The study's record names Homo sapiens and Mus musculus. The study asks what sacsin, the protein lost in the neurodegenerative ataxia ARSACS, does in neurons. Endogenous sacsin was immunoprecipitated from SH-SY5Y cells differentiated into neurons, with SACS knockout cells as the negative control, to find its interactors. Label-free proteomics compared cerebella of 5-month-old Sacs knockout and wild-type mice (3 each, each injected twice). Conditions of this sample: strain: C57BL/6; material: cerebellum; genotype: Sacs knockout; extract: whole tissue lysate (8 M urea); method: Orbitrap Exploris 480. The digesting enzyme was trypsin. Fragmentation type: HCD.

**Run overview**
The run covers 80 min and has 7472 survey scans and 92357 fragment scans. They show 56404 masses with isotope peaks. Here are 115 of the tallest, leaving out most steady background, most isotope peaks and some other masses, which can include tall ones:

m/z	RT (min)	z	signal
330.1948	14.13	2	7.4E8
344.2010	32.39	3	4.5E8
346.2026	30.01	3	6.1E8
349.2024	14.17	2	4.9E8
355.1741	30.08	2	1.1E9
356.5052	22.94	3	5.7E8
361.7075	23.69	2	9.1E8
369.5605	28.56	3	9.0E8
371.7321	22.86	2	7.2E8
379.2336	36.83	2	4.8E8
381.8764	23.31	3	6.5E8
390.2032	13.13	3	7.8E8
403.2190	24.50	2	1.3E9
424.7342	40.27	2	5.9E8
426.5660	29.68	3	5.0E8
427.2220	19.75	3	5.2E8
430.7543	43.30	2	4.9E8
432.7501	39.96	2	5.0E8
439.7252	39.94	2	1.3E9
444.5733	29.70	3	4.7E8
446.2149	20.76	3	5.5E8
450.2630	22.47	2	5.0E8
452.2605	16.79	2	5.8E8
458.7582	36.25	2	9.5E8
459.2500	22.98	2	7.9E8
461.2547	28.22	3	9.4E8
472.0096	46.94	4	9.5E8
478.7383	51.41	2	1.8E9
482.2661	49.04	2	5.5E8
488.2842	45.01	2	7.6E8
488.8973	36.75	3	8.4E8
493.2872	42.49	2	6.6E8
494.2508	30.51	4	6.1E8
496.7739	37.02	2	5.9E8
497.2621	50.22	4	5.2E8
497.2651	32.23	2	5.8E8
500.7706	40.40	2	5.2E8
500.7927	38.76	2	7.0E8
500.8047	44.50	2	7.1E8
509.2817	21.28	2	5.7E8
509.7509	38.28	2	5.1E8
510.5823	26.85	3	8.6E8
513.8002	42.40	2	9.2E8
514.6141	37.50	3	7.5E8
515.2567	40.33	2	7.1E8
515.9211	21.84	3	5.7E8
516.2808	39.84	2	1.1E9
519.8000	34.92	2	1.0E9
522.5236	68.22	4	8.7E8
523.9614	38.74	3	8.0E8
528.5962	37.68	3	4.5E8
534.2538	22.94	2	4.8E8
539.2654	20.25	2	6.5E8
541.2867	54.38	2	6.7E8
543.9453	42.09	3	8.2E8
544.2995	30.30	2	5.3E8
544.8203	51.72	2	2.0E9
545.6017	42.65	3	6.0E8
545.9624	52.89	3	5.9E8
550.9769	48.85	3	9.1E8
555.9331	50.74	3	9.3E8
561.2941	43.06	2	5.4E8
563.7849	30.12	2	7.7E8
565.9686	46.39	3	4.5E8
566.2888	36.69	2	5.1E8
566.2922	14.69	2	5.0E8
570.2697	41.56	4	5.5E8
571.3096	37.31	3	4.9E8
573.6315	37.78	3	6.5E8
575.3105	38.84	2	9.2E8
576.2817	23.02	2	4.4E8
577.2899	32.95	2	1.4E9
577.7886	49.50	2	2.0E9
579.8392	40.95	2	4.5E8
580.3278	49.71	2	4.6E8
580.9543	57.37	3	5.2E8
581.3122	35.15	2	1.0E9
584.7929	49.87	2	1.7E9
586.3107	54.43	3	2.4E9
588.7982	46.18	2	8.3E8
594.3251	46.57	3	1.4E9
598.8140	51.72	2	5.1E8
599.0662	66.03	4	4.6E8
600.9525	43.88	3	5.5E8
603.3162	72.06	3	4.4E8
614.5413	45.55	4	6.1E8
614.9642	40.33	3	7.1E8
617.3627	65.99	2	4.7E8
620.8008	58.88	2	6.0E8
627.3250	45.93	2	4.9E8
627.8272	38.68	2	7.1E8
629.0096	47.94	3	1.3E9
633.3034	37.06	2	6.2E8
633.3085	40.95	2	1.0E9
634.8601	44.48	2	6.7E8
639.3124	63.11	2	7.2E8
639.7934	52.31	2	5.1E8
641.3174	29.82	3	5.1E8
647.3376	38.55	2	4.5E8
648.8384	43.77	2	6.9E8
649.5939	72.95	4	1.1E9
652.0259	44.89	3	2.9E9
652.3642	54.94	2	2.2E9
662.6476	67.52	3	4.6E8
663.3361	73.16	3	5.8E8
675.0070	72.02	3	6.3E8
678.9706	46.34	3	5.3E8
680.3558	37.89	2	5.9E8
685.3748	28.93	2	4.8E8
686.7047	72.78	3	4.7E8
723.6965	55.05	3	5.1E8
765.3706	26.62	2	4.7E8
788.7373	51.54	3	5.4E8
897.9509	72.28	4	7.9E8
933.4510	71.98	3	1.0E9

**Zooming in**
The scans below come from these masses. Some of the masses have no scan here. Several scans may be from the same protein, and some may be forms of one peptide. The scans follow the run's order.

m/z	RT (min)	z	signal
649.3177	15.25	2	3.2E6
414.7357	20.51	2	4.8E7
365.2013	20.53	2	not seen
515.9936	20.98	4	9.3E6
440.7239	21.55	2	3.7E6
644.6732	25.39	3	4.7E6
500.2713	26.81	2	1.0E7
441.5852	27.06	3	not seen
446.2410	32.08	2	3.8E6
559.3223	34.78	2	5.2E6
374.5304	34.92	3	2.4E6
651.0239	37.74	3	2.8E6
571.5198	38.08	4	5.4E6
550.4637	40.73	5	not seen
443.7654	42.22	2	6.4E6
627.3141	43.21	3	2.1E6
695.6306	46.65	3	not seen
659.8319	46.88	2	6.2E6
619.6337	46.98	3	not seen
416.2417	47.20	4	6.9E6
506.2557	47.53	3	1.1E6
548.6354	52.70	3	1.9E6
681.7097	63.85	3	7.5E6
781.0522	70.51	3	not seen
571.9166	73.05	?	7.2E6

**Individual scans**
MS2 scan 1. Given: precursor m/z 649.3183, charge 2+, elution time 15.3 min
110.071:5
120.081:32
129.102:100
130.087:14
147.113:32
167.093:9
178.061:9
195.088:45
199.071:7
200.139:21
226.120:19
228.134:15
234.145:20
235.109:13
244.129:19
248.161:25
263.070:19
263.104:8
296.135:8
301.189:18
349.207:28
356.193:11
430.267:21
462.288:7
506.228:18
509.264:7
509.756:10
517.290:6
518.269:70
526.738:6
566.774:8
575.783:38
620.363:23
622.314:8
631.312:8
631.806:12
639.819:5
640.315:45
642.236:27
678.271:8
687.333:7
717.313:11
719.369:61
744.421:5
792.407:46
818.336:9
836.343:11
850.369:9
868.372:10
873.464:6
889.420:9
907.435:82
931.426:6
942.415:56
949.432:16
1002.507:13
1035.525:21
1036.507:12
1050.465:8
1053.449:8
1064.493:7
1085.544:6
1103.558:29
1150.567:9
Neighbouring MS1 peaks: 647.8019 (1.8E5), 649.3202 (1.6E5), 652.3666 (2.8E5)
Candidates: {"GHTEENLSPVSK": 0.90}
Protein: Soluble lamin-associated protein of 75 kDa (Fam169a, Q5XG69)
Peak labels: 110.071 imm H, 129.102 y1-H2O, 130.087 y1-NH3, 147.113 y1, 167.093 a2, 195.088 b2, 234.145 y2, 296.135 b3, 430.267 y4, 517.290 y5, 640.315 parent-H2O++, 744.421 y7, 850.369 b8-H2O, 868.372 b8, 873.464 y8, 1002.507 y9, 1036.507 a10, 1064.493 b10, 1085.544 y10-H2O, 1103.558 y10

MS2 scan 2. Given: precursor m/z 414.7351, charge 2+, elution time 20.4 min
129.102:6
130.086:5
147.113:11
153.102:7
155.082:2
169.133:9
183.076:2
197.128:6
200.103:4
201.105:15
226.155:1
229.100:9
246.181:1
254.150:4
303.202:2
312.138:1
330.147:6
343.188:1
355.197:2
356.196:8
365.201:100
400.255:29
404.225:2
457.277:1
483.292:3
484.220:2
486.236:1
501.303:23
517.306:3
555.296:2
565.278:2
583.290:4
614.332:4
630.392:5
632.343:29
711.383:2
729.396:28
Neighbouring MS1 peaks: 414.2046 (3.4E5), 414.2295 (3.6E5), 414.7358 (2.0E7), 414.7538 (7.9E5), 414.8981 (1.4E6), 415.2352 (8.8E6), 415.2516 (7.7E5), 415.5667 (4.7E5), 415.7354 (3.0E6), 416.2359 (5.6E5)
Candidates: {"VPMTPGVK": 0.99}
Protein: Sarcoplasmic/endoplasmic reticulum calcium ATPase 2 (Atp2a2, O55143)
Peak labels: 129.102 y1-H2O, 130.086 y1-NH3, 147.113 y1, 155.082 internal-PG, 169.133 a2, 197.128 b2, 201.105 internal-PM-CO, 229.100 internal-PM, 246.181 y2, 254.150 internal-PGV, 303.202 y3, 312.138 internal-PMT-H2O, 330.147 internal-PMT, 355.197 internal-TPGV, 356.196 y7-H2O++, 365.201 y7++, 400.255 y4, 483.292 y5-H2O, 484.220 internal-PMTPG, 501.303 y5, 555.296 a6, 565.278 b6-H2O, 583.290 b6, 614.332 y6-H2O, 632.343 y6, 711.383 y7-H2O, 729.396 y7

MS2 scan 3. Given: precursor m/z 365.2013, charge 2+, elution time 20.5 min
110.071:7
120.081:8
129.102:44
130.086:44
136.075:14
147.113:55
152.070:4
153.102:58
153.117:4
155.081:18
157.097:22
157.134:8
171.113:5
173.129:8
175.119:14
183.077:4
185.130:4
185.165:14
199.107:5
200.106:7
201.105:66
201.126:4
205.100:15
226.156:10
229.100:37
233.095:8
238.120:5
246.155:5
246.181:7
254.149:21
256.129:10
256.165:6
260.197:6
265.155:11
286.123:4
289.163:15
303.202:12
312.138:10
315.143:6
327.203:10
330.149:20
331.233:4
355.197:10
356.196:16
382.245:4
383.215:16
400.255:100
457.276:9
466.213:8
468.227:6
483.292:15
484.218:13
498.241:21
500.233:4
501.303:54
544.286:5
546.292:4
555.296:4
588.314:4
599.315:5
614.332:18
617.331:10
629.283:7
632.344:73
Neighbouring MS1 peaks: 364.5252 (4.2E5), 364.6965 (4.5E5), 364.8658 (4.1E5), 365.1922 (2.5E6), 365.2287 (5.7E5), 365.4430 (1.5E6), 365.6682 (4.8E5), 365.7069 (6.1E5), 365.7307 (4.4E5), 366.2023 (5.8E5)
Relative to scan 2, this peptide measures about 99.07 Da lighter. The peaks in common include scan 2's y1, y2, y3, y4, y5 and y6. Moved by the same mass: scan 2's b6 to 484.218 (b5 here).
Candidates: {"PMTPGVK": 0.99}
Protein: Sarcoplasmic/endoplasmic reticulum calcium ATPase 2 (Atp2a2, O55143)
Peak labels: 129.102 y1-H2O, 130.086 y1-NH3, 147.113 y1, 155.081 internal-PG, 157.097 internal-GV, 171.113 internal-TP-CO, 199.107 internal-TP, 201.105 a2, 205.100 internal-MT-CO, 229.100 b2, 233.095 internal-MT, 238.120 internal-TPG-H2O, 246.181 y2, 254.149 internal-PGV, 256.129 internal-TPG, 303.202 y3, 312.138 b3-H2O, 330.149 b3, 355.197 internal-TPGV, 356.196 parent-H2O++, 382.245 y4-H2O, 400.255 y4, 466.213 b5-H2O, 483.292 y5-H2O, 484.218 b5, 501.303 y5, 614.332 y6-H2O, 632.344 y6

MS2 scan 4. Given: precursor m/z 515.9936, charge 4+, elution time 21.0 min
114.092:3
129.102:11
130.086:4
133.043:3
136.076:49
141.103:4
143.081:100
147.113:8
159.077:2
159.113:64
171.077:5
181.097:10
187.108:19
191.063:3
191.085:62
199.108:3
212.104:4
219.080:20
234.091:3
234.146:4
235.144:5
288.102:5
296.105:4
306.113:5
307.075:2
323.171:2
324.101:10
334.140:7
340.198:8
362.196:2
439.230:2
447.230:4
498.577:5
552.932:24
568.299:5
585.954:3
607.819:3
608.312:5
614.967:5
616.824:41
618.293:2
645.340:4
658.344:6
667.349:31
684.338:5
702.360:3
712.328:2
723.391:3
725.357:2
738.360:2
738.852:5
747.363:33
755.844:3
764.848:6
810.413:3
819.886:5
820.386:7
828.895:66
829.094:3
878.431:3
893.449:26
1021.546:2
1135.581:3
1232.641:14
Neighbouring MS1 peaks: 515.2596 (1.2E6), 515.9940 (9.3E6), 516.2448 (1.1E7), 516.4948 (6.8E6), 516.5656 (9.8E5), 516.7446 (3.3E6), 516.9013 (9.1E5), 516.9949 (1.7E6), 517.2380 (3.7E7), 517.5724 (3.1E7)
Candidates: {"SMSVYC[Carbamidomethyl]TPNKPSRTSMSK": 0.99}
Protein: Sarcoplasmic/endoplasmic reticulum calcium ATPase 2 (Atp2a2, O55143)
Peak labels: 129.102 y1-H2O, 130.086 y1-NH3, 133.043 imm C(cam), 136.076 imm Y, 147.113 y1, 159.113 internal-SV-CO, 181.097 internal-TP-H2O, 187.108 internal-SV, 191.085 a2, 199.108 internal-TP, 212.104 internal-PN, 219.080 b2, 234.146 y2, 288.102 b3-H2O, 296.105 internal-YC[Carbamidomethyl]-CO, 306.113 b3, 324.101 internal-YC[Carbamidomethyl], 340.198 internal-PNK, 447.230 y8++, 498.577 y13+++, 552.932 y14+++, 568.299 y10++, 585.954 y15+++, 607.819 y11-H2O++, 608.312 y11-NH3++, 614.967 y16+++, 616.824 y11++, 658.344 y12-H2O++, 667.349 y12++, 738.360 y13-H2O++, 738.852 y13-NH3++, 747.363 y13++, 819.886 y14-H2O++, 820.386 y14-NH3++, 828.895 y14++, 878.431 y15++, 893.449 y8, 1021.546 y9, 1135.581 y10, 1232.641 y11

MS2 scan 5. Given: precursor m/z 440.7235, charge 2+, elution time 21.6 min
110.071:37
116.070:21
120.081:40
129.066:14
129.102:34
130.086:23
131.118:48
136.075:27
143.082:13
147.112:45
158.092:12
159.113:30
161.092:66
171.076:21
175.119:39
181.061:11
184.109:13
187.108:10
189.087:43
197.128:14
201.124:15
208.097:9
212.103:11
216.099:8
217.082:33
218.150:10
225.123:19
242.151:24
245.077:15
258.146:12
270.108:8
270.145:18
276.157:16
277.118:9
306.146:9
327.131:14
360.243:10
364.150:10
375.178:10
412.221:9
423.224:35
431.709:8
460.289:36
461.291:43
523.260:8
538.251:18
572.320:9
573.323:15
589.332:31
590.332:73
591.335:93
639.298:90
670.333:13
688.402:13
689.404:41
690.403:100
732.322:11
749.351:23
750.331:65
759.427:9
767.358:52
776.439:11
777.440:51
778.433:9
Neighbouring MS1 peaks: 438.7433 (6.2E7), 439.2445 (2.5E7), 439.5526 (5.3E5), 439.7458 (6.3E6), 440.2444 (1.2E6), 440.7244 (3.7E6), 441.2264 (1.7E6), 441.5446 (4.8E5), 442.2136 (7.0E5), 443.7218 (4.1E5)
Candidates: {"IQTDFEK": 0.98}
Protein: Splicing factor 3A subunit 3 (Sf3a3, Q9D554)
Peak labels: 120.081 imm F, 129.102 y1-H2O, 130.086 y1-NH3, 147.112 y1, 225.123 b2-NH3, 242.151 b2, 258.146 y2-H2O, 276.157 y2, 364.150 internal-TDF, 375.178 y6-H2O++, 423.224 y3, 538.251 y4, 639.298 y5, 749.351 y6-H2O, 750.331 y6-NH3, 767.358 y6

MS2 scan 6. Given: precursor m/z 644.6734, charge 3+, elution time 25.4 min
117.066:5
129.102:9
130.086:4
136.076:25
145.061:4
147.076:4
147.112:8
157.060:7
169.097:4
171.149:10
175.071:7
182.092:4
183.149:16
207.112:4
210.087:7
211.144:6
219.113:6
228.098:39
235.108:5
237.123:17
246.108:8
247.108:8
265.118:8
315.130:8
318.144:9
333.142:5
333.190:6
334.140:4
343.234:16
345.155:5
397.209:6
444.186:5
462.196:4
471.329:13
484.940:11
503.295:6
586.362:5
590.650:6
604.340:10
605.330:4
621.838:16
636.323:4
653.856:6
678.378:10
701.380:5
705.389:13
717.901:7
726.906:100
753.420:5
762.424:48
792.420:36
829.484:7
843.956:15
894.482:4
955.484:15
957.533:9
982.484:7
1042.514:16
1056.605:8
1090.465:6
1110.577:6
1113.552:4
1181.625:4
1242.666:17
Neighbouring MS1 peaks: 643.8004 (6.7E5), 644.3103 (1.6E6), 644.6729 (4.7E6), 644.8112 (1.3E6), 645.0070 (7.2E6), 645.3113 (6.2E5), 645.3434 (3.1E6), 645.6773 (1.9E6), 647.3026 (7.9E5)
Candidates: {"GSTYAPIGEVQKDDKPVK": 0.99}
Protein: Sarcoplasmic/endoplasmic reticulum calcium ATPase 2 (Atp2a2, O55143)
Peak labels: 117.066 a2, 129.102 y1-H2O, 130.086 y1-NH3, 136.076 imm Y, 145.061 b2, 147.112 y1, 169.097 internal-AP, 183.149 internal-PI-CO, 207.112 internal-YA-CO, 211.144 internal-PI, 228.098 b3-H2O, 235.108 internal-YA, 237.123 internal-TY-CO, 246.108 b3, 247.108 internal-TY-H2O, 265.118 internal-TY, 343.234 y3, 397.209 internal-PIGE, 462.196 b5-H2O, 471.329 y4, 586.362 y5, 621.838 y11++, 678.378 y12++, 701.380 y6, 717.901 y13-H2O++, 726.906 y13++, 753.420 y14-H2O++, 762.424 y14++, 829.484 y7, 843.956 y15++, 894.482 y16++, 957.533 y8, 1056.605 y9, 1242.666 y11

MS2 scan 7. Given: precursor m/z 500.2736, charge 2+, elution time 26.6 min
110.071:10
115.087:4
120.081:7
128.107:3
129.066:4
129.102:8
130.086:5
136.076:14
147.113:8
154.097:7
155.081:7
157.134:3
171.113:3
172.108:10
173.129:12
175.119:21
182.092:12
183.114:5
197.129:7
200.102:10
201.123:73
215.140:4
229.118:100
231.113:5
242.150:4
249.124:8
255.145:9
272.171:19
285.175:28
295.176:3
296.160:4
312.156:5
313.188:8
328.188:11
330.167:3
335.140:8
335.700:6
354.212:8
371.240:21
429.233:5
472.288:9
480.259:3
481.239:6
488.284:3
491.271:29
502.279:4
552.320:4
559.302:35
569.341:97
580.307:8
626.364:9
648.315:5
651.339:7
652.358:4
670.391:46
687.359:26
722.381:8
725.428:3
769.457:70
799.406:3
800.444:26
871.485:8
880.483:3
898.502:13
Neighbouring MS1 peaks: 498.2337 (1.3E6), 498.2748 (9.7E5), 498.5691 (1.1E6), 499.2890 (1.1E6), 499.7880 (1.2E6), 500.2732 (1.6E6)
Candidates: {"QALQGMPVR": 0.95}
Protein: Metastasis-associated protein MTA3 (Mta3, Q924K8)
Peak labels: 172.108 a2, 175.119 y1, 182.092 b2-H2O, 200.102 b2, 295.176 b3-H2O, 296.160 b3-NH3, 313.188 b3, 354.212 y3-NH3, 371.240 y3, 480.259 b5-H2O, 481.239 b5-NH3, 491.271 parent-H2O++, 502.279 y4, 559.302 y5, 687.359 y6, 800.444 y7, 871.485 y8
Probably co-isolated: VEVTPTVPR [z=2] - 229.118 b2, 272.171 y2, 328.188 b3, 429.233 b4, 472.288 y4, 569.341 y5, 670.391 y6, 769.457 y7, 898.502 y8

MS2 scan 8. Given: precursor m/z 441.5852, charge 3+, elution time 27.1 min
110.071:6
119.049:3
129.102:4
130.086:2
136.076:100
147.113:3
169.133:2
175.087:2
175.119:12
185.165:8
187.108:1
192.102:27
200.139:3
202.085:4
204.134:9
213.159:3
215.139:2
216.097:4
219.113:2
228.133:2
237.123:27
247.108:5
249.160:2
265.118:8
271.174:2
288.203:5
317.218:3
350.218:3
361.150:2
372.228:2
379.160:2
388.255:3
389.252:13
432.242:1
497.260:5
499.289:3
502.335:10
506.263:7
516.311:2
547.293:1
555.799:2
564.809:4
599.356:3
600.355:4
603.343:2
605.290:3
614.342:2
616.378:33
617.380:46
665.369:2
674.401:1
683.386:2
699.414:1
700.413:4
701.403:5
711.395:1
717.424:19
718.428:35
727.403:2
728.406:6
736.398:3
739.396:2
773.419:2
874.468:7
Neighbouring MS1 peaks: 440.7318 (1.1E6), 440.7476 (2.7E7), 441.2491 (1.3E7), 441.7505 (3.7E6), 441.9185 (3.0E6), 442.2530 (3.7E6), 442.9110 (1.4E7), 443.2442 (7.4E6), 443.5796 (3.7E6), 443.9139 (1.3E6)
Candidates: {"VLVHTDAAQALGK": 0.90}
Protein: Selenocysteine lyase (Scly, Q9JLI6)
Peak labels: 110.071 imm H, 129.102 y1-H2O, 130.086 y1-NH3, 147.113 y1, 185.165 a2, 187.108 y2-NH3, 204.134 y2, 213.159 b2, 317.218 y3, 388.255 y4, 497.260 y10-H2O++, 499.289 y5-NH3, 506.263 y10++, 516.311 y5, 555.799 y11++, 736.398 b7, 773.419 y8, 874.468 y9

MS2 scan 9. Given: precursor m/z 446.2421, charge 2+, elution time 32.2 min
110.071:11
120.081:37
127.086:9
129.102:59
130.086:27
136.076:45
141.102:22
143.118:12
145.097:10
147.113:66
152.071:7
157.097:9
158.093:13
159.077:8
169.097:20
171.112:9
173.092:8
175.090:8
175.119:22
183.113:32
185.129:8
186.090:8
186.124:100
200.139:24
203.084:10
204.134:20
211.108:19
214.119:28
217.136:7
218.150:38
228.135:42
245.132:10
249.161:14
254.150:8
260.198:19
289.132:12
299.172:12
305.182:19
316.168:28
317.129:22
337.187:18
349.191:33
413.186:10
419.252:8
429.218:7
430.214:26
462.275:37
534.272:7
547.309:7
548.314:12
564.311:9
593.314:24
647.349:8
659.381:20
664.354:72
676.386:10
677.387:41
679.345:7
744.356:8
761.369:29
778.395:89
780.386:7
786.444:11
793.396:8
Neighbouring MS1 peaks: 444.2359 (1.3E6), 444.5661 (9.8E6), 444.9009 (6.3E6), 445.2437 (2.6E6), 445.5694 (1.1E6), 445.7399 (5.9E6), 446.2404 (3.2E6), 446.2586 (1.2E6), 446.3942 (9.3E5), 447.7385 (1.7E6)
Candidates: {"INAMLMAK": 0.99}
Protein: KH homology domain-containing protein 4 (Khdc4, Q3TCX3)
Peak labels: 129.102 y1-H2O, 130.086 y1-NH3, 147.113 y1, 200.139 a2, 211.108 b2-NH3, 218.150 y2, 228.135 b2, 299.172 b3, 316.168 internal-AML, 317.129 internal-NAM, 349.191 y3, 413.186 b4-NH3, 430.214 b4, 462.275 y4, 593.314 y5, 664.354 y6, 761.369 y7-NH3, 778.395 y7

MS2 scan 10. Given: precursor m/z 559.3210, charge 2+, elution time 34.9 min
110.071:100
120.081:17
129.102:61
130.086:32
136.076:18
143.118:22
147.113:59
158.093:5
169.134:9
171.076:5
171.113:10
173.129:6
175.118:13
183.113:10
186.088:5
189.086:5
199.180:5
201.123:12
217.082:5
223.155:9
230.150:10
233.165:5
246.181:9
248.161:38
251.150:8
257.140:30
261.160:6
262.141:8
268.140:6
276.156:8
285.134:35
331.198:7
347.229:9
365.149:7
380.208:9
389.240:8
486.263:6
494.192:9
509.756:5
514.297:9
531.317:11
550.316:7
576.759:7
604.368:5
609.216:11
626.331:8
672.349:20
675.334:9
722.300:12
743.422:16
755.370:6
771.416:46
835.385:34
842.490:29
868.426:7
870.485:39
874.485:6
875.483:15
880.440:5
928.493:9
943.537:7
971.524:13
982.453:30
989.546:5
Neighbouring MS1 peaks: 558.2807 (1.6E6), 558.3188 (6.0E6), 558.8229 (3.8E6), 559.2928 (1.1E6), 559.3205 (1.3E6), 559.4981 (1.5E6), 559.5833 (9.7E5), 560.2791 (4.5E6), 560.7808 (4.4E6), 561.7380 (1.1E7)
Candidates: {"[Gln->pyro-Glu]-QRVFTGVVTK": 0.99}
Protein: Cell division cycle and apoptosis regulator protein 1 (Ccar1, Q8CH18)
Peak labels: 120.081 imm F, 129.102 y1-H2O, 130.086 y1-NH3, 147.113 y1, 230.150 y2-H2O, 248.161 y2, 268.140 b2, 347.229 y3, 486.263 b9++, 550.316 parent-H2O++, 604.368 y6, 672.349 b6, 743.422 a7, 771.416 b7, 842.490 a8, 870.485 b8, 943.537 a9, 971.524 b9

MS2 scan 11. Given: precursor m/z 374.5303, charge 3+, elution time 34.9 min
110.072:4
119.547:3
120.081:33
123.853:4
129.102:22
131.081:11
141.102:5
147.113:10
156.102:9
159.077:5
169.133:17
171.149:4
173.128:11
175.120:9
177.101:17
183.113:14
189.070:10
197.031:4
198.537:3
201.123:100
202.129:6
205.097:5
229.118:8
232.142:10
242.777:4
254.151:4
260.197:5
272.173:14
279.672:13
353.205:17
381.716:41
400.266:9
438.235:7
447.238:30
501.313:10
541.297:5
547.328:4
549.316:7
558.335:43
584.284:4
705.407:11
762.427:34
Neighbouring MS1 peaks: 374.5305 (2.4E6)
Candidates: {"DLMGFGTKPR": 0.99}
Protein: Serine/threonine-protein kinase mTOR (Mtor, Q9JLN9)
Peak labels: 120.081 imm F, 131.081 internal-GT-CO, 159.077 internal-GT, 175.120 y1, 177.101 internal-GF-CO, 189.070 internal-MG, 201.123 a2, 202.129 a2 isotope, 205.097 internal-GF, 229.118 b2, 272.173 y2, 279.672 y5++, 353.205 y6++, 381.716 y7++, 400.266 y3, 438.235 y8-H2O++, 447.238 y8++, 501.313 y4, 558.335 y5, 705.407 y6, 762.427 y7

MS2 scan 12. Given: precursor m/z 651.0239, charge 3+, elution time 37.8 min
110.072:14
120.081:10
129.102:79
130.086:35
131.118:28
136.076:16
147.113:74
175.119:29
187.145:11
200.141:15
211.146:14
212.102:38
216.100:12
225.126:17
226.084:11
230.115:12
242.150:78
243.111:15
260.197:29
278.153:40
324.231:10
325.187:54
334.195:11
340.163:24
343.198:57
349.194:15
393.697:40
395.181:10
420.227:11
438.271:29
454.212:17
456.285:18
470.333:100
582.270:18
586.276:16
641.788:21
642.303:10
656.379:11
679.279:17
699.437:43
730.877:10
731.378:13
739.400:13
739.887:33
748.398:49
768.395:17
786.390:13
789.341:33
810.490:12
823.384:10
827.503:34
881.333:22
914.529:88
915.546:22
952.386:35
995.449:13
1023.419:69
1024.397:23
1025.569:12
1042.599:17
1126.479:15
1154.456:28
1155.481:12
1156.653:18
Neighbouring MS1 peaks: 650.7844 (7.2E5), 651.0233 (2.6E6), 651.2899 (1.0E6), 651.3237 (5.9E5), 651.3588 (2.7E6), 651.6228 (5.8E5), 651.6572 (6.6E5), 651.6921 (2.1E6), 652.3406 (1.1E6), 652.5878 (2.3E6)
Candidates: {"IQTLPNQNQSQTQPLLK": 0.99}
Protein: Cell division cycle and apoptosis regulator protein 1 (Ccar1, Q8CH18)
Peak labels: 129.102 y1-H2O, 130.086 y1-NH3, 147.113 y1, 187.145 y3++, 211.146 internal-LP, 212.102 internal-PN, 216.100 internal-QS, 225.126 b2-NH3, 230.115 internal-QT, 242.150 b2, 243.111 internal-NQ, 260.197 y2, 324.231 internal-PLL, 325.187 b3-H2O, 340.163 internal-PNQ, 343.198 b3, 438.271 b4-H2O, 456.285 b4, 470.333 y4, 699.437 y6, 739.400 y13-H2O++, 739.887 y13-NH3++, 748.398 y13++, 827.503 y7, 914.529 y8, 1025.569 y9-NH3, 1042.599 y9, 1156.653 y10

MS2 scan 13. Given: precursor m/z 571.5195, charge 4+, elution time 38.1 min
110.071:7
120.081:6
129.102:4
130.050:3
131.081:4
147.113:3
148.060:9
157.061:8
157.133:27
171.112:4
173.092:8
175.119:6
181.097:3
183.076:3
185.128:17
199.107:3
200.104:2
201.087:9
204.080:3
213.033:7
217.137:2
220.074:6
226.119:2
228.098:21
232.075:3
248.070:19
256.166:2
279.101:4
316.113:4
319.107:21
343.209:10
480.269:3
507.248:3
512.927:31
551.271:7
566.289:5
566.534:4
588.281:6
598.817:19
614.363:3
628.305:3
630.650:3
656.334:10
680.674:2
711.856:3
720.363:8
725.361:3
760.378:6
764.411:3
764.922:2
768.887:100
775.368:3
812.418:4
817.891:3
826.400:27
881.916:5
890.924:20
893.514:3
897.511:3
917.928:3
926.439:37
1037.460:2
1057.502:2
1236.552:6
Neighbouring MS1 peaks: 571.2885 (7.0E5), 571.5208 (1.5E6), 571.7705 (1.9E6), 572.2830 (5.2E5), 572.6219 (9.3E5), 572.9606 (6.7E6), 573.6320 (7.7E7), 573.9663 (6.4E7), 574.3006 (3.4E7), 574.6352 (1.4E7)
Candidates: {"SC[Carbamidomethyl]ALAEDPQDLRDGFQHPAR": 0.99}
Protein: Cell division cycle and apoptosis regulator protein 1 (Ccar1, Q8CH18)
Peak labels: 110.071 imm H, 120.081 imm F, 157.133 internal-AL-CO, 173.092 internal-AE-CO, 175.119 y1, 183.076 internal-AE-H2O, 185.128 internal-AL, 201.087 internal-AE, 204.080 internal-C[Carbamidomethyl]A-CO, 220.074 a2, 226.119 internal-PQ, 232.075 internal-C[Carbamidomethyl]A, 248.070 b2, 256.166 internal-ALA, 316.113 internal-AED, 319.107 b3, 343.209 y3, 480.269 y4, 512.927 y13+++, 551.271 y14+++, 598.817 y10++, 656.334 y11++, 720.363 y12++, 725.361 internal-PQDLRD, 760.378 y13-NH3++, 768.887 y13++, 812.418 y7, 817.891 y14-NH3++, 826.400 y14++, 881.916 y15-H2O++, 890.924 y15++, 917.928 y16-NH3++, 926.439 y16++

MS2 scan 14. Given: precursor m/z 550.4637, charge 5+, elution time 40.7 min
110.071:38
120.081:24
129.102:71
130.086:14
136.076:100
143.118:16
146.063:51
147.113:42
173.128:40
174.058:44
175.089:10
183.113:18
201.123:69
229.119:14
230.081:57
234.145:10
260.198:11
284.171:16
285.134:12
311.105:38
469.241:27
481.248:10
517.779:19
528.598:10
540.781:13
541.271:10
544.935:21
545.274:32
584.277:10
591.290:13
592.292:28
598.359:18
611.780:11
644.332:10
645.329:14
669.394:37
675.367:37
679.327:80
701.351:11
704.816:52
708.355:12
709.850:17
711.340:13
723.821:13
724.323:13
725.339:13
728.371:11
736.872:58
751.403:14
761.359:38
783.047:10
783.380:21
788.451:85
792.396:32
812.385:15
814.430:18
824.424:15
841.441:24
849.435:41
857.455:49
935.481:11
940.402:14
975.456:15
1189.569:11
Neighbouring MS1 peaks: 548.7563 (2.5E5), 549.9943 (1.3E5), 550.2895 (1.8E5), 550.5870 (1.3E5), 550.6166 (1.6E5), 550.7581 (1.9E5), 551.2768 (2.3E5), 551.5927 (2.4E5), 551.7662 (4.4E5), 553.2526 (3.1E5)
Candidates: {"[Acetyl]-MDLQRPDSYQGGAGPHFSEHVLHK": 0.90}
Protein: small monomeric GTPase (Rab37, Q8BQX0)
Peak labels: 110.071 imm H, 120.081 imm F, 129.102 y1-H2O, 130.086 y1-NH3, 136.076 imm Y, 146.063 a1, 147.113 y1, 174.058 b1, 284.171 y2, 644.332 y11++, 708.355 y13++, 736.872 y14++, 783.047 y21+++, 783.380 b6
Probably co-isolated: KADIGIAMGISGSDVSK [z=3] - 234.145 y2, 592.292 y6, 669.394 b7, 679.327 y7, 849.435 y9, 857.455 b9

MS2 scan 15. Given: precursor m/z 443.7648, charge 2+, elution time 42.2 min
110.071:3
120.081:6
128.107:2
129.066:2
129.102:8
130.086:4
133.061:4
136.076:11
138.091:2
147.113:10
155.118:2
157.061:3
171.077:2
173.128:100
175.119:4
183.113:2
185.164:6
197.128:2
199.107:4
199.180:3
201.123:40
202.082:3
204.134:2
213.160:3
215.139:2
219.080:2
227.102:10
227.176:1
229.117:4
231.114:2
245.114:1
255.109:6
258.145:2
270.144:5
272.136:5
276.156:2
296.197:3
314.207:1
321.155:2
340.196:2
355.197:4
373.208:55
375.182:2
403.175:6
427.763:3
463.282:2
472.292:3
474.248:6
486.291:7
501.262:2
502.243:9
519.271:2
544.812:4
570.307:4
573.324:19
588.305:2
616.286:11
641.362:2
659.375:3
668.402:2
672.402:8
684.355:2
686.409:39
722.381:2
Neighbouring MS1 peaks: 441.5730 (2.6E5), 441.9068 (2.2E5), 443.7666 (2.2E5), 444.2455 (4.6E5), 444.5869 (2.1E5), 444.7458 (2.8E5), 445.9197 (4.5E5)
Candidates: {"SLLSLPEK": 0.99}
Protein: Cell division cycle and apoptosis regulator protein 1 (Ccar1, Q8CH18)
Peak labels: 129.102 y1-H2O, 130.086 y1-NH3, 147.113 y1, 173.128 a2, 183.113 b2-H2O, 199.107 internal-PE-CO, 199.180 internal-LL-CO, 201.123 b2, 227.102 internal-PE, 227.176 internal-LL, 258.145 y2-H2O, 276.156 y2, 296.197 b3-H2O, 314.207 b3, 355.197 y3-H2O, 373.208 y3, 486.291 y4, 573.324 y5, 668.402 y6-H2O, 686.409 y6

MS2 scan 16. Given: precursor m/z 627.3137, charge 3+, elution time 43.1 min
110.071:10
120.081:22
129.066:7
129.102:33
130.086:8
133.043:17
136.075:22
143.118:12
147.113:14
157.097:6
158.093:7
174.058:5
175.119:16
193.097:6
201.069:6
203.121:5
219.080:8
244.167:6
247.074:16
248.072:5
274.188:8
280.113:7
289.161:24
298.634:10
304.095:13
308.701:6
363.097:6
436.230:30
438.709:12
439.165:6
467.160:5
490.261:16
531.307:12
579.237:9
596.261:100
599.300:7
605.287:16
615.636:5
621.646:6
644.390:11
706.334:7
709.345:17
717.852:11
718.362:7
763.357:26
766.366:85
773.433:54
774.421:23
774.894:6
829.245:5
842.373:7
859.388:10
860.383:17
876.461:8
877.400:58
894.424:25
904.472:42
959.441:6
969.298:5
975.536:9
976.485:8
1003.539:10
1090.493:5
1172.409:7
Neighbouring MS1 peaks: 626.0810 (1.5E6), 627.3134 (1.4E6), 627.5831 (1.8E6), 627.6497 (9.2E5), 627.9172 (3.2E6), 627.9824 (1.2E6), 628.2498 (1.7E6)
Candidates: {"VRQFIEMVNGTDSEVR": 0.99}
Protein: Ran-binding protein 9 (Ranbp9, P69566)
Peak labels: 120.081 b2-NH3++, 158.093 y1-NH3, 175.119 y1, 274.188 y2, 490.261 y4, 531.307 b4, 605.287 y5, 621.646 parent-NH3+++, 644.390 b5, 706.334 y6, 763.357 y7, 773.433 b6, 859.388 y8-H2O, 860.383 y8-NH3, 877.400 y8, 904.472 b7, 959.441 y9-NH3, 1003.539 b8, 1090.493 y10-NH3
Probably co-isolated: MDGYSC[Carbamidomethyl]DGTQGIC[Carbamidomethyl]FGGR [z=3] - 247.074 b2, 289.161 y3, 304.095 b3, 436.230 y4, 467.160 b4, 596.261 y5, 709.345 y6, 766.366 y7, 829.245 b7, 894.424 y8

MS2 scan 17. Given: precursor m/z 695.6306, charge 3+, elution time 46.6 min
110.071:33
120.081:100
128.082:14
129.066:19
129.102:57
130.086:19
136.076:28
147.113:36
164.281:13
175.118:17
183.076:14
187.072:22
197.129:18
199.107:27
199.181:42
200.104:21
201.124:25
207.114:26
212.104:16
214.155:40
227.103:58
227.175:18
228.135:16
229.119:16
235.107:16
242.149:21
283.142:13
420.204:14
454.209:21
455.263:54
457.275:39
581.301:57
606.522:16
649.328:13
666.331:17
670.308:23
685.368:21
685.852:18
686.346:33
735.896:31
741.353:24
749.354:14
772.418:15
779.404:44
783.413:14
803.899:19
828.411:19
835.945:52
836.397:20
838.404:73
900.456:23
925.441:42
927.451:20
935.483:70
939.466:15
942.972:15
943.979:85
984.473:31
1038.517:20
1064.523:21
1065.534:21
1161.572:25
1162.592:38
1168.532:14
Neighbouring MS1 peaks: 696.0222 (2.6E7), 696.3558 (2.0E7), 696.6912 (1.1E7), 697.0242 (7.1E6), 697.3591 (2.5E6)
Candidates: {"FSC[Carbamidomethyl]WYDADLSPAGHEEAK isolated at M+2": 0.90}
Protein: Probable phosphoglycerate mutase 4 (PGAM4, Q8N0Y7, Homo sapiens)
Peak labels: 110.071 imm H, 120.081 imm F, 129.102 y1-H2O, 130.086 y1-NH3, 136.076 imm Y, 147.113 y1, 201.124 y2-NH3, 207.114 a2, 235.107 b2, 454.209 y9-H2O++, 670.308 y6, 741.353 y7, 838.404 y8, 925.441 y9, 1038.517 y10

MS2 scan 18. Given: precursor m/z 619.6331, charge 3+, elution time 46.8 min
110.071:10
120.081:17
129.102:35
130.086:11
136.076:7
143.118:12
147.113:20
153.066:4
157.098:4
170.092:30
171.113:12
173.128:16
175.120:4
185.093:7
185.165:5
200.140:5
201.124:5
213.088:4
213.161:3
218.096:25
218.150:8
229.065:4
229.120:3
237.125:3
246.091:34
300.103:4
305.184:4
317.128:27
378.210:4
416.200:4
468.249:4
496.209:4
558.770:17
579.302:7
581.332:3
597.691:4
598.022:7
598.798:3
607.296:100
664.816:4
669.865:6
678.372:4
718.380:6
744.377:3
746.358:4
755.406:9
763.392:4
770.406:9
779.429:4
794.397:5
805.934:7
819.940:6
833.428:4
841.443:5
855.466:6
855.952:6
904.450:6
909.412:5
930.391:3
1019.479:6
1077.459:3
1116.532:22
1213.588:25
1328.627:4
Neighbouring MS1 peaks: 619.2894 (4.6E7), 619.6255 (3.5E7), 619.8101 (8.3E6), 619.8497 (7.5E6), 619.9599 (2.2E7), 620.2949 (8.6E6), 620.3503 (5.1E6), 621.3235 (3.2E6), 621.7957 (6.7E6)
Candidates: {"NMAVLDPPDADHLYSAK": 0.99}
Protein: Cell division cycle and apoptosis regulator protein 1 (Ccar1, Q8CH18)
Peak labels: 110.071 imm H, 129.102 y1-H2O, 130.086 y1-NH3, 136.076 imm Y, 143.118 internal-AV-CO, 147.113 y1, 171.113 internal-AV, 185.093 internal-DP-CO, 185.165 internal-VL-CO, 200.140 y2-H2O, 201.124 y2-NH3, 213.088 internal-DP, 213.161 internal-VL, 218.096 a2, 218.150 y2, 229.065 b2-NH3, 229.120 internal-LD, 246.091 b2, 300.103 b3-NH3, 305.184 y3, 317.128 b3, 416.200 b4, 468.249 y4, 558.770 y10++, 581.332 y5, 607.296 y11++, 664.816 y12++, 718.380 y6, 833.428 y7, 904.450 y8, 1019.479 y9, 1116.532 y10, 1213.588 y11, 1328.627 y12

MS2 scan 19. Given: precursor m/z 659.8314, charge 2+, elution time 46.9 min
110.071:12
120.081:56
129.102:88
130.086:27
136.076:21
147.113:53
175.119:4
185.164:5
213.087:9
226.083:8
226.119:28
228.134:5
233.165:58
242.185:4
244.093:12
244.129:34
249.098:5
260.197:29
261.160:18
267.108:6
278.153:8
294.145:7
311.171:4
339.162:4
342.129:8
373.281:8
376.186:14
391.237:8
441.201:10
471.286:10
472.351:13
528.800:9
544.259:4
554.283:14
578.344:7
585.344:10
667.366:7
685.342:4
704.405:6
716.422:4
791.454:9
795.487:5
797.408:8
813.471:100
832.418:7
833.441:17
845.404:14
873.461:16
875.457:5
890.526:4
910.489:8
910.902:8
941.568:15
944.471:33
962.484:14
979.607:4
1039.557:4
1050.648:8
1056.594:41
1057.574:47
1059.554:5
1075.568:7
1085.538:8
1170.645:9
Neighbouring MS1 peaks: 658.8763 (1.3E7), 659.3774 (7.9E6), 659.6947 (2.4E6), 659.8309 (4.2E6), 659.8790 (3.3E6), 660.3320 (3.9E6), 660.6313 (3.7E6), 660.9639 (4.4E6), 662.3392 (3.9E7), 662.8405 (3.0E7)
Candidates: {"ENLEEEAIIMK": 0.99}
Protein: NADH dehydrogenase [ubiquinone] 1 alpha subcomplex subunit 13 (Ndufa13, Q9ERS2)
Peak labels: 129.102 y1-H2O, 130.086 y1-NH3, 147.113 y1, 226.083 b2-H2O, 244.093 b2, 278.153 y2, 339.162 b3-H2O, 391.237 y3, 704.405 y6, 833.441 y7, 944.471 y8-H2O, 962.484 y8, 1075.568 y9
Probably co-isolated: VQFRDLNPDVNVFQRK [z=3] - 228.134 b2, 578.344 y4, 791.454 y6, 873.461 b7, 890.526 y7, 1085.538 b9

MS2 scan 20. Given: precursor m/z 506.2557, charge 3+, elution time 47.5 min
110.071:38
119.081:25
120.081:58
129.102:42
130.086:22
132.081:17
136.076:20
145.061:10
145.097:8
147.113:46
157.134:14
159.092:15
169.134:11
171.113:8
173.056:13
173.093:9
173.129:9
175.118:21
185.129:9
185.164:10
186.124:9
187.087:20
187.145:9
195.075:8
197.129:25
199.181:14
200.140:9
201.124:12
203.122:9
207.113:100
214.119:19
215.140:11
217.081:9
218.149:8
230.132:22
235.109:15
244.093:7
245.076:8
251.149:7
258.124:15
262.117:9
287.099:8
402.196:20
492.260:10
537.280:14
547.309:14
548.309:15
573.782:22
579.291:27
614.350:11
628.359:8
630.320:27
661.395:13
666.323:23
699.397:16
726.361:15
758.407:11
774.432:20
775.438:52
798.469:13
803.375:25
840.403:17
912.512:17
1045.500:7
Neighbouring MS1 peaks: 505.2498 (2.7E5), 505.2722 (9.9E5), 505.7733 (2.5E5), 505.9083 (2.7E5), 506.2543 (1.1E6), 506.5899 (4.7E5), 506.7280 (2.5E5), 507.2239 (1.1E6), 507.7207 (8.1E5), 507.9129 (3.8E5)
Candidates: {"AWLTEIHEYAQR": 0.99}
Protein: small monomeric GTPase (Rab37, Q8BQX0)
Peak labels: 110.071 imm H, 136.076 imm Y, 159.092 imm W, 175.118 y1, 230.132 a2, 258.124 b2, 402.196 y6++, 537.280 y4, 573.782 y9++, 630.320 y10++, 666.323 y5, 803.375 y6, 1045.500 y8

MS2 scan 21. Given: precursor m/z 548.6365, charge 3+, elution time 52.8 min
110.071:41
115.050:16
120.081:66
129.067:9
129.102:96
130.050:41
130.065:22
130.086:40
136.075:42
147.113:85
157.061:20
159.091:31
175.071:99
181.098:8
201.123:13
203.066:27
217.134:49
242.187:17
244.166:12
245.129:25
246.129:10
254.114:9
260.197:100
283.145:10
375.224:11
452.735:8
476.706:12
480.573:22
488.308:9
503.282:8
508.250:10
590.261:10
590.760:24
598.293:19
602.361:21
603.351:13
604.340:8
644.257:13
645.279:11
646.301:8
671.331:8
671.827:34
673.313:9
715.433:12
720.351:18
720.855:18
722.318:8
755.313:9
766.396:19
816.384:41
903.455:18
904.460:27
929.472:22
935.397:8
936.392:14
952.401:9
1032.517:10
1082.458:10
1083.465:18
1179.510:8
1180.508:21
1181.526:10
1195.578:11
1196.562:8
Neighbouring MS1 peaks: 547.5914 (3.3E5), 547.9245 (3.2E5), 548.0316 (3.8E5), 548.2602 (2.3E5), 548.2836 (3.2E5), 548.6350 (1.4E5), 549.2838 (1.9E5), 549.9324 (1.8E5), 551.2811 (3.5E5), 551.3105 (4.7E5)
Candidates: {"GTTRADVDLIVQDLK": 0.99}
Protein: Selenocysteine lyase (Scly, Q9JLI6)
Peak labels: 129.102 y1-H2O, 130.086 y1-NH3, 147.113 y1, 242.187 y2-H2O, 260.197 y2, 375.224 y3, 503.282 y4, 715.433 y6, 816.384 b8, 929.472 b9

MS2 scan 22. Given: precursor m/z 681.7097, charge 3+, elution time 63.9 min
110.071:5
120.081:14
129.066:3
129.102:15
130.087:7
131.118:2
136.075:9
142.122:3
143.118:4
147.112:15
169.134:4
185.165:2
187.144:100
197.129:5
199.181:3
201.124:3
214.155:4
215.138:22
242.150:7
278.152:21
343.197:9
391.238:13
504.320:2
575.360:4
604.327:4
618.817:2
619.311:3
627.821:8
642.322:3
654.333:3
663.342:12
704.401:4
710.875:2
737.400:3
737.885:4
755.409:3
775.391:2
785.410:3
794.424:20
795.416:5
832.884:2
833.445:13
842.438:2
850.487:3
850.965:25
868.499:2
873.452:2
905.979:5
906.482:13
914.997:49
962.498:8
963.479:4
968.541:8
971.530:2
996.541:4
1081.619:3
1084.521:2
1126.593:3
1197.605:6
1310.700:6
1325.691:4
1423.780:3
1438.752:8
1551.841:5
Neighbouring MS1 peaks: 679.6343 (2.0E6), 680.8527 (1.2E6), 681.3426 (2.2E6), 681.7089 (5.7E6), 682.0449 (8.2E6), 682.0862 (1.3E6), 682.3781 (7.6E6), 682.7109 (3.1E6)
Against scan 19, the neutral mass is about 724.46 Da heavier. Recurring here: that scan's y1, y2, y3, y6, y7 and y8. Moved by the same mass: that scan's b2 to 968.541 (b8 here).
Candidates: {"TLQILRENLEEEAIIMK": 0.99}
Protein: NADH dehydrogenase [ubiquinone] 1 alpha subcomplex subunit 13 (Ndufa13, Q9ERS2)
Peak labels: 129.102 y1-H2O, 130.087 y1-NH3, 147.112 y1, 187.144 a2, 197.129 b2-H2O, 214.155 internal-LQ-CO, 215.138 b2, 242.150 internal-LQ, 278.152 y2, 343.197 b3, 391.238 y3, 504.320 y4, 575.360 y5, 704.401 y6, 737.885 y12++, 785.410 y13-H2O++, 794.424 y13++, 833.445 y7, 842.438 y14-NH3++, 850.965 y14++, 905.979 y15-H2O++, 906.482 y15-NH3++, 914.997 y15++, 962.498 y8, 968.541 b8, 971.530 y16++, 1081.619 b9

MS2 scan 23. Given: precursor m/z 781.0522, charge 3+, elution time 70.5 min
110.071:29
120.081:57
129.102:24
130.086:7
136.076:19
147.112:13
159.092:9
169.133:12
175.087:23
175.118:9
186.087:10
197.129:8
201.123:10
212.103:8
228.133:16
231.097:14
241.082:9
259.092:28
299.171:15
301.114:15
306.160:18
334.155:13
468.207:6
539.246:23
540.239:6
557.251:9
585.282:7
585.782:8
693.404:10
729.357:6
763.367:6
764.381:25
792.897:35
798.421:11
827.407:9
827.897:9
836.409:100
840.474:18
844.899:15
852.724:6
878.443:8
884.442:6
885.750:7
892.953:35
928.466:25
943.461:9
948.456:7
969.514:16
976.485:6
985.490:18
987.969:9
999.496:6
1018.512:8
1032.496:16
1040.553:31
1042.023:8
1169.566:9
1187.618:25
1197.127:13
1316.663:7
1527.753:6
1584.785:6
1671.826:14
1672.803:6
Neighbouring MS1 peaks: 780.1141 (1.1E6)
Candidates: {"EELNAISGPNEFAEFYNRLK": 0.99}
Protein: Splicing factor 3A subunit 3 (Sf3a3, Q9D554)
Peak labels: 120.081 imm F, 129.102 y1-H2O, 130.086 y1-NH3, 136.076 imm Y, 147.112 y1, 186.087 internal-NA, 201.123 internal-IS, 212.103 internal-PN, 228.133 internal-LN, 231.097 a2, 241.082 b2-H2O, 259.092 b2, 299.171 internal-LNA, 468.207 b4-H2O, 539.246 b5-H2O, 557.251 b5, 693.404 y5, 764.381 y12++, 792.897 y13++, 827.407 y14-H2O++, 827.897 y14-NH3++, 836.409 y14++, 840.474 y6, 884.442 y15-NH3++, 892.953 y15++, 928.466 y16++, 969.514 y7, 976.485 y17-H2O++, 985.490 y17++, 1040.553 y8, 1042.023 y18++, 1187.618 y9, 1316.663 y10, 1527.753 y12, 1584.785 y13, 1671.826 y14

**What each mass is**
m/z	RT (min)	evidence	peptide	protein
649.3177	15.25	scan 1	GHTEENLSPVSK	Fam169a
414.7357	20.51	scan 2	VPMTPGVK	Atp2a2
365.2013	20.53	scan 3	PMTPGVK	Atp2a2
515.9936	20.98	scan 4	SMSVYC[Carbamidomethyl]TPNKPSRTSMSK	Atp2a2
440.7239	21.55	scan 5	IQTDFEK	Sf3a3
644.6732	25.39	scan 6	GSTYAPIGEVQKDDKPVK	Atp2a2
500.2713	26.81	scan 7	QALQGMPVR	Mta3
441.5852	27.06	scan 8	VLVHTDAAQALGK	Scly
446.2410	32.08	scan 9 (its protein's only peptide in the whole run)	INAMLMAK	Khdc4 (rests on one peptide)
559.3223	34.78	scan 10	[Gln->pyro-Glu]-QRVFTGVVTK	Ccar1
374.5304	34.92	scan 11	DLMGFGTKPR	Mtor
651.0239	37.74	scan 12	IQTLPNQNQSQTQPLLK	Ccar1
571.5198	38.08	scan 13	SC[Carbamidomethyl]ALAEDPQDLRDGFQHPAR	Ccar1
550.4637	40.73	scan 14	[Acetyl]-MDLQRPDSYQGGAGPHFSEHVLHK	Rab37
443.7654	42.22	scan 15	SLLSLPEK	Ccar1
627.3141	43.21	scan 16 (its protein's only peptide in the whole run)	VRQFIEMVNGTDSEVR	Ranbp9 (rests on one peptide)
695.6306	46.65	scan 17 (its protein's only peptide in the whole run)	FSC[Carbamidomethyl]WYDADLSPAGHEEAK isolated at M+2	PGAM4 (rests on one peptide)
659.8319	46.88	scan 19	ENLEEEAIIMK	Ndufa13
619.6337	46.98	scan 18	NMAVLDPPDADHLYSAK	Ccar1
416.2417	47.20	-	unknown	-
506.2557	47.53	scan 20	AWLTEIHEYAQR	Rab37
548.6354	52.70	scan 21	GTTRADVDLIVQDLK	Scly
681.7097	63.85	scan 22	TLQILRENLEEEAIIMK	Ndufa13
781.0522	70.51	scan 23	EELNAISGPNEFAEFYNRLK	Sf3a3
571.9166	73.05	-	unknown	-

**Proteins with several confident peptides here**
- Scans 2, 3, 4 and 6: 4 peptides of Sarcoplasmic/endoplasmic reticulum calcium ATPase 2 (Atp2a2, O55143). These scans cover residues 386-403, 493-510 and 534-541 of its 1044 residues.
- Scans 5 and 23: 2 peptides of Splicing factor 3A subunit 3 (Sf3a3, Q9D554). These scans cover residues 70-89 and 213-219 of its 501 residues.
- Scans 8 and 21: 2 peptides of Selenocysteine lyase (Scly, Q9JLI6). These scans cover residues 216-228 and 408-422 of its 432 residues.
- Scans 10, 12, 13, 15 and 18: 5 peptides of Cell division cycle and apoptosis regulator protein 1 (Ccar1, Q8CH18). These scans cover residues 144-153, 202-218, 429-445, 461-480 and 786-793 of its 1146 residues.
- Scans 14 and 20: 2 peptides of small monomeric GTPase (Rab37, Q8BQX0). These scans cover residues 1-24 and 116-127 of its 216 residues.
- Scans 19 and 22: 2 peptides of NADH dehydrogenase [ubiquinone] 1 alpha subcomplex subunit 13 (Ndufa13, Q9ERS2). These scans cover residues 83-99 of its 144 residues.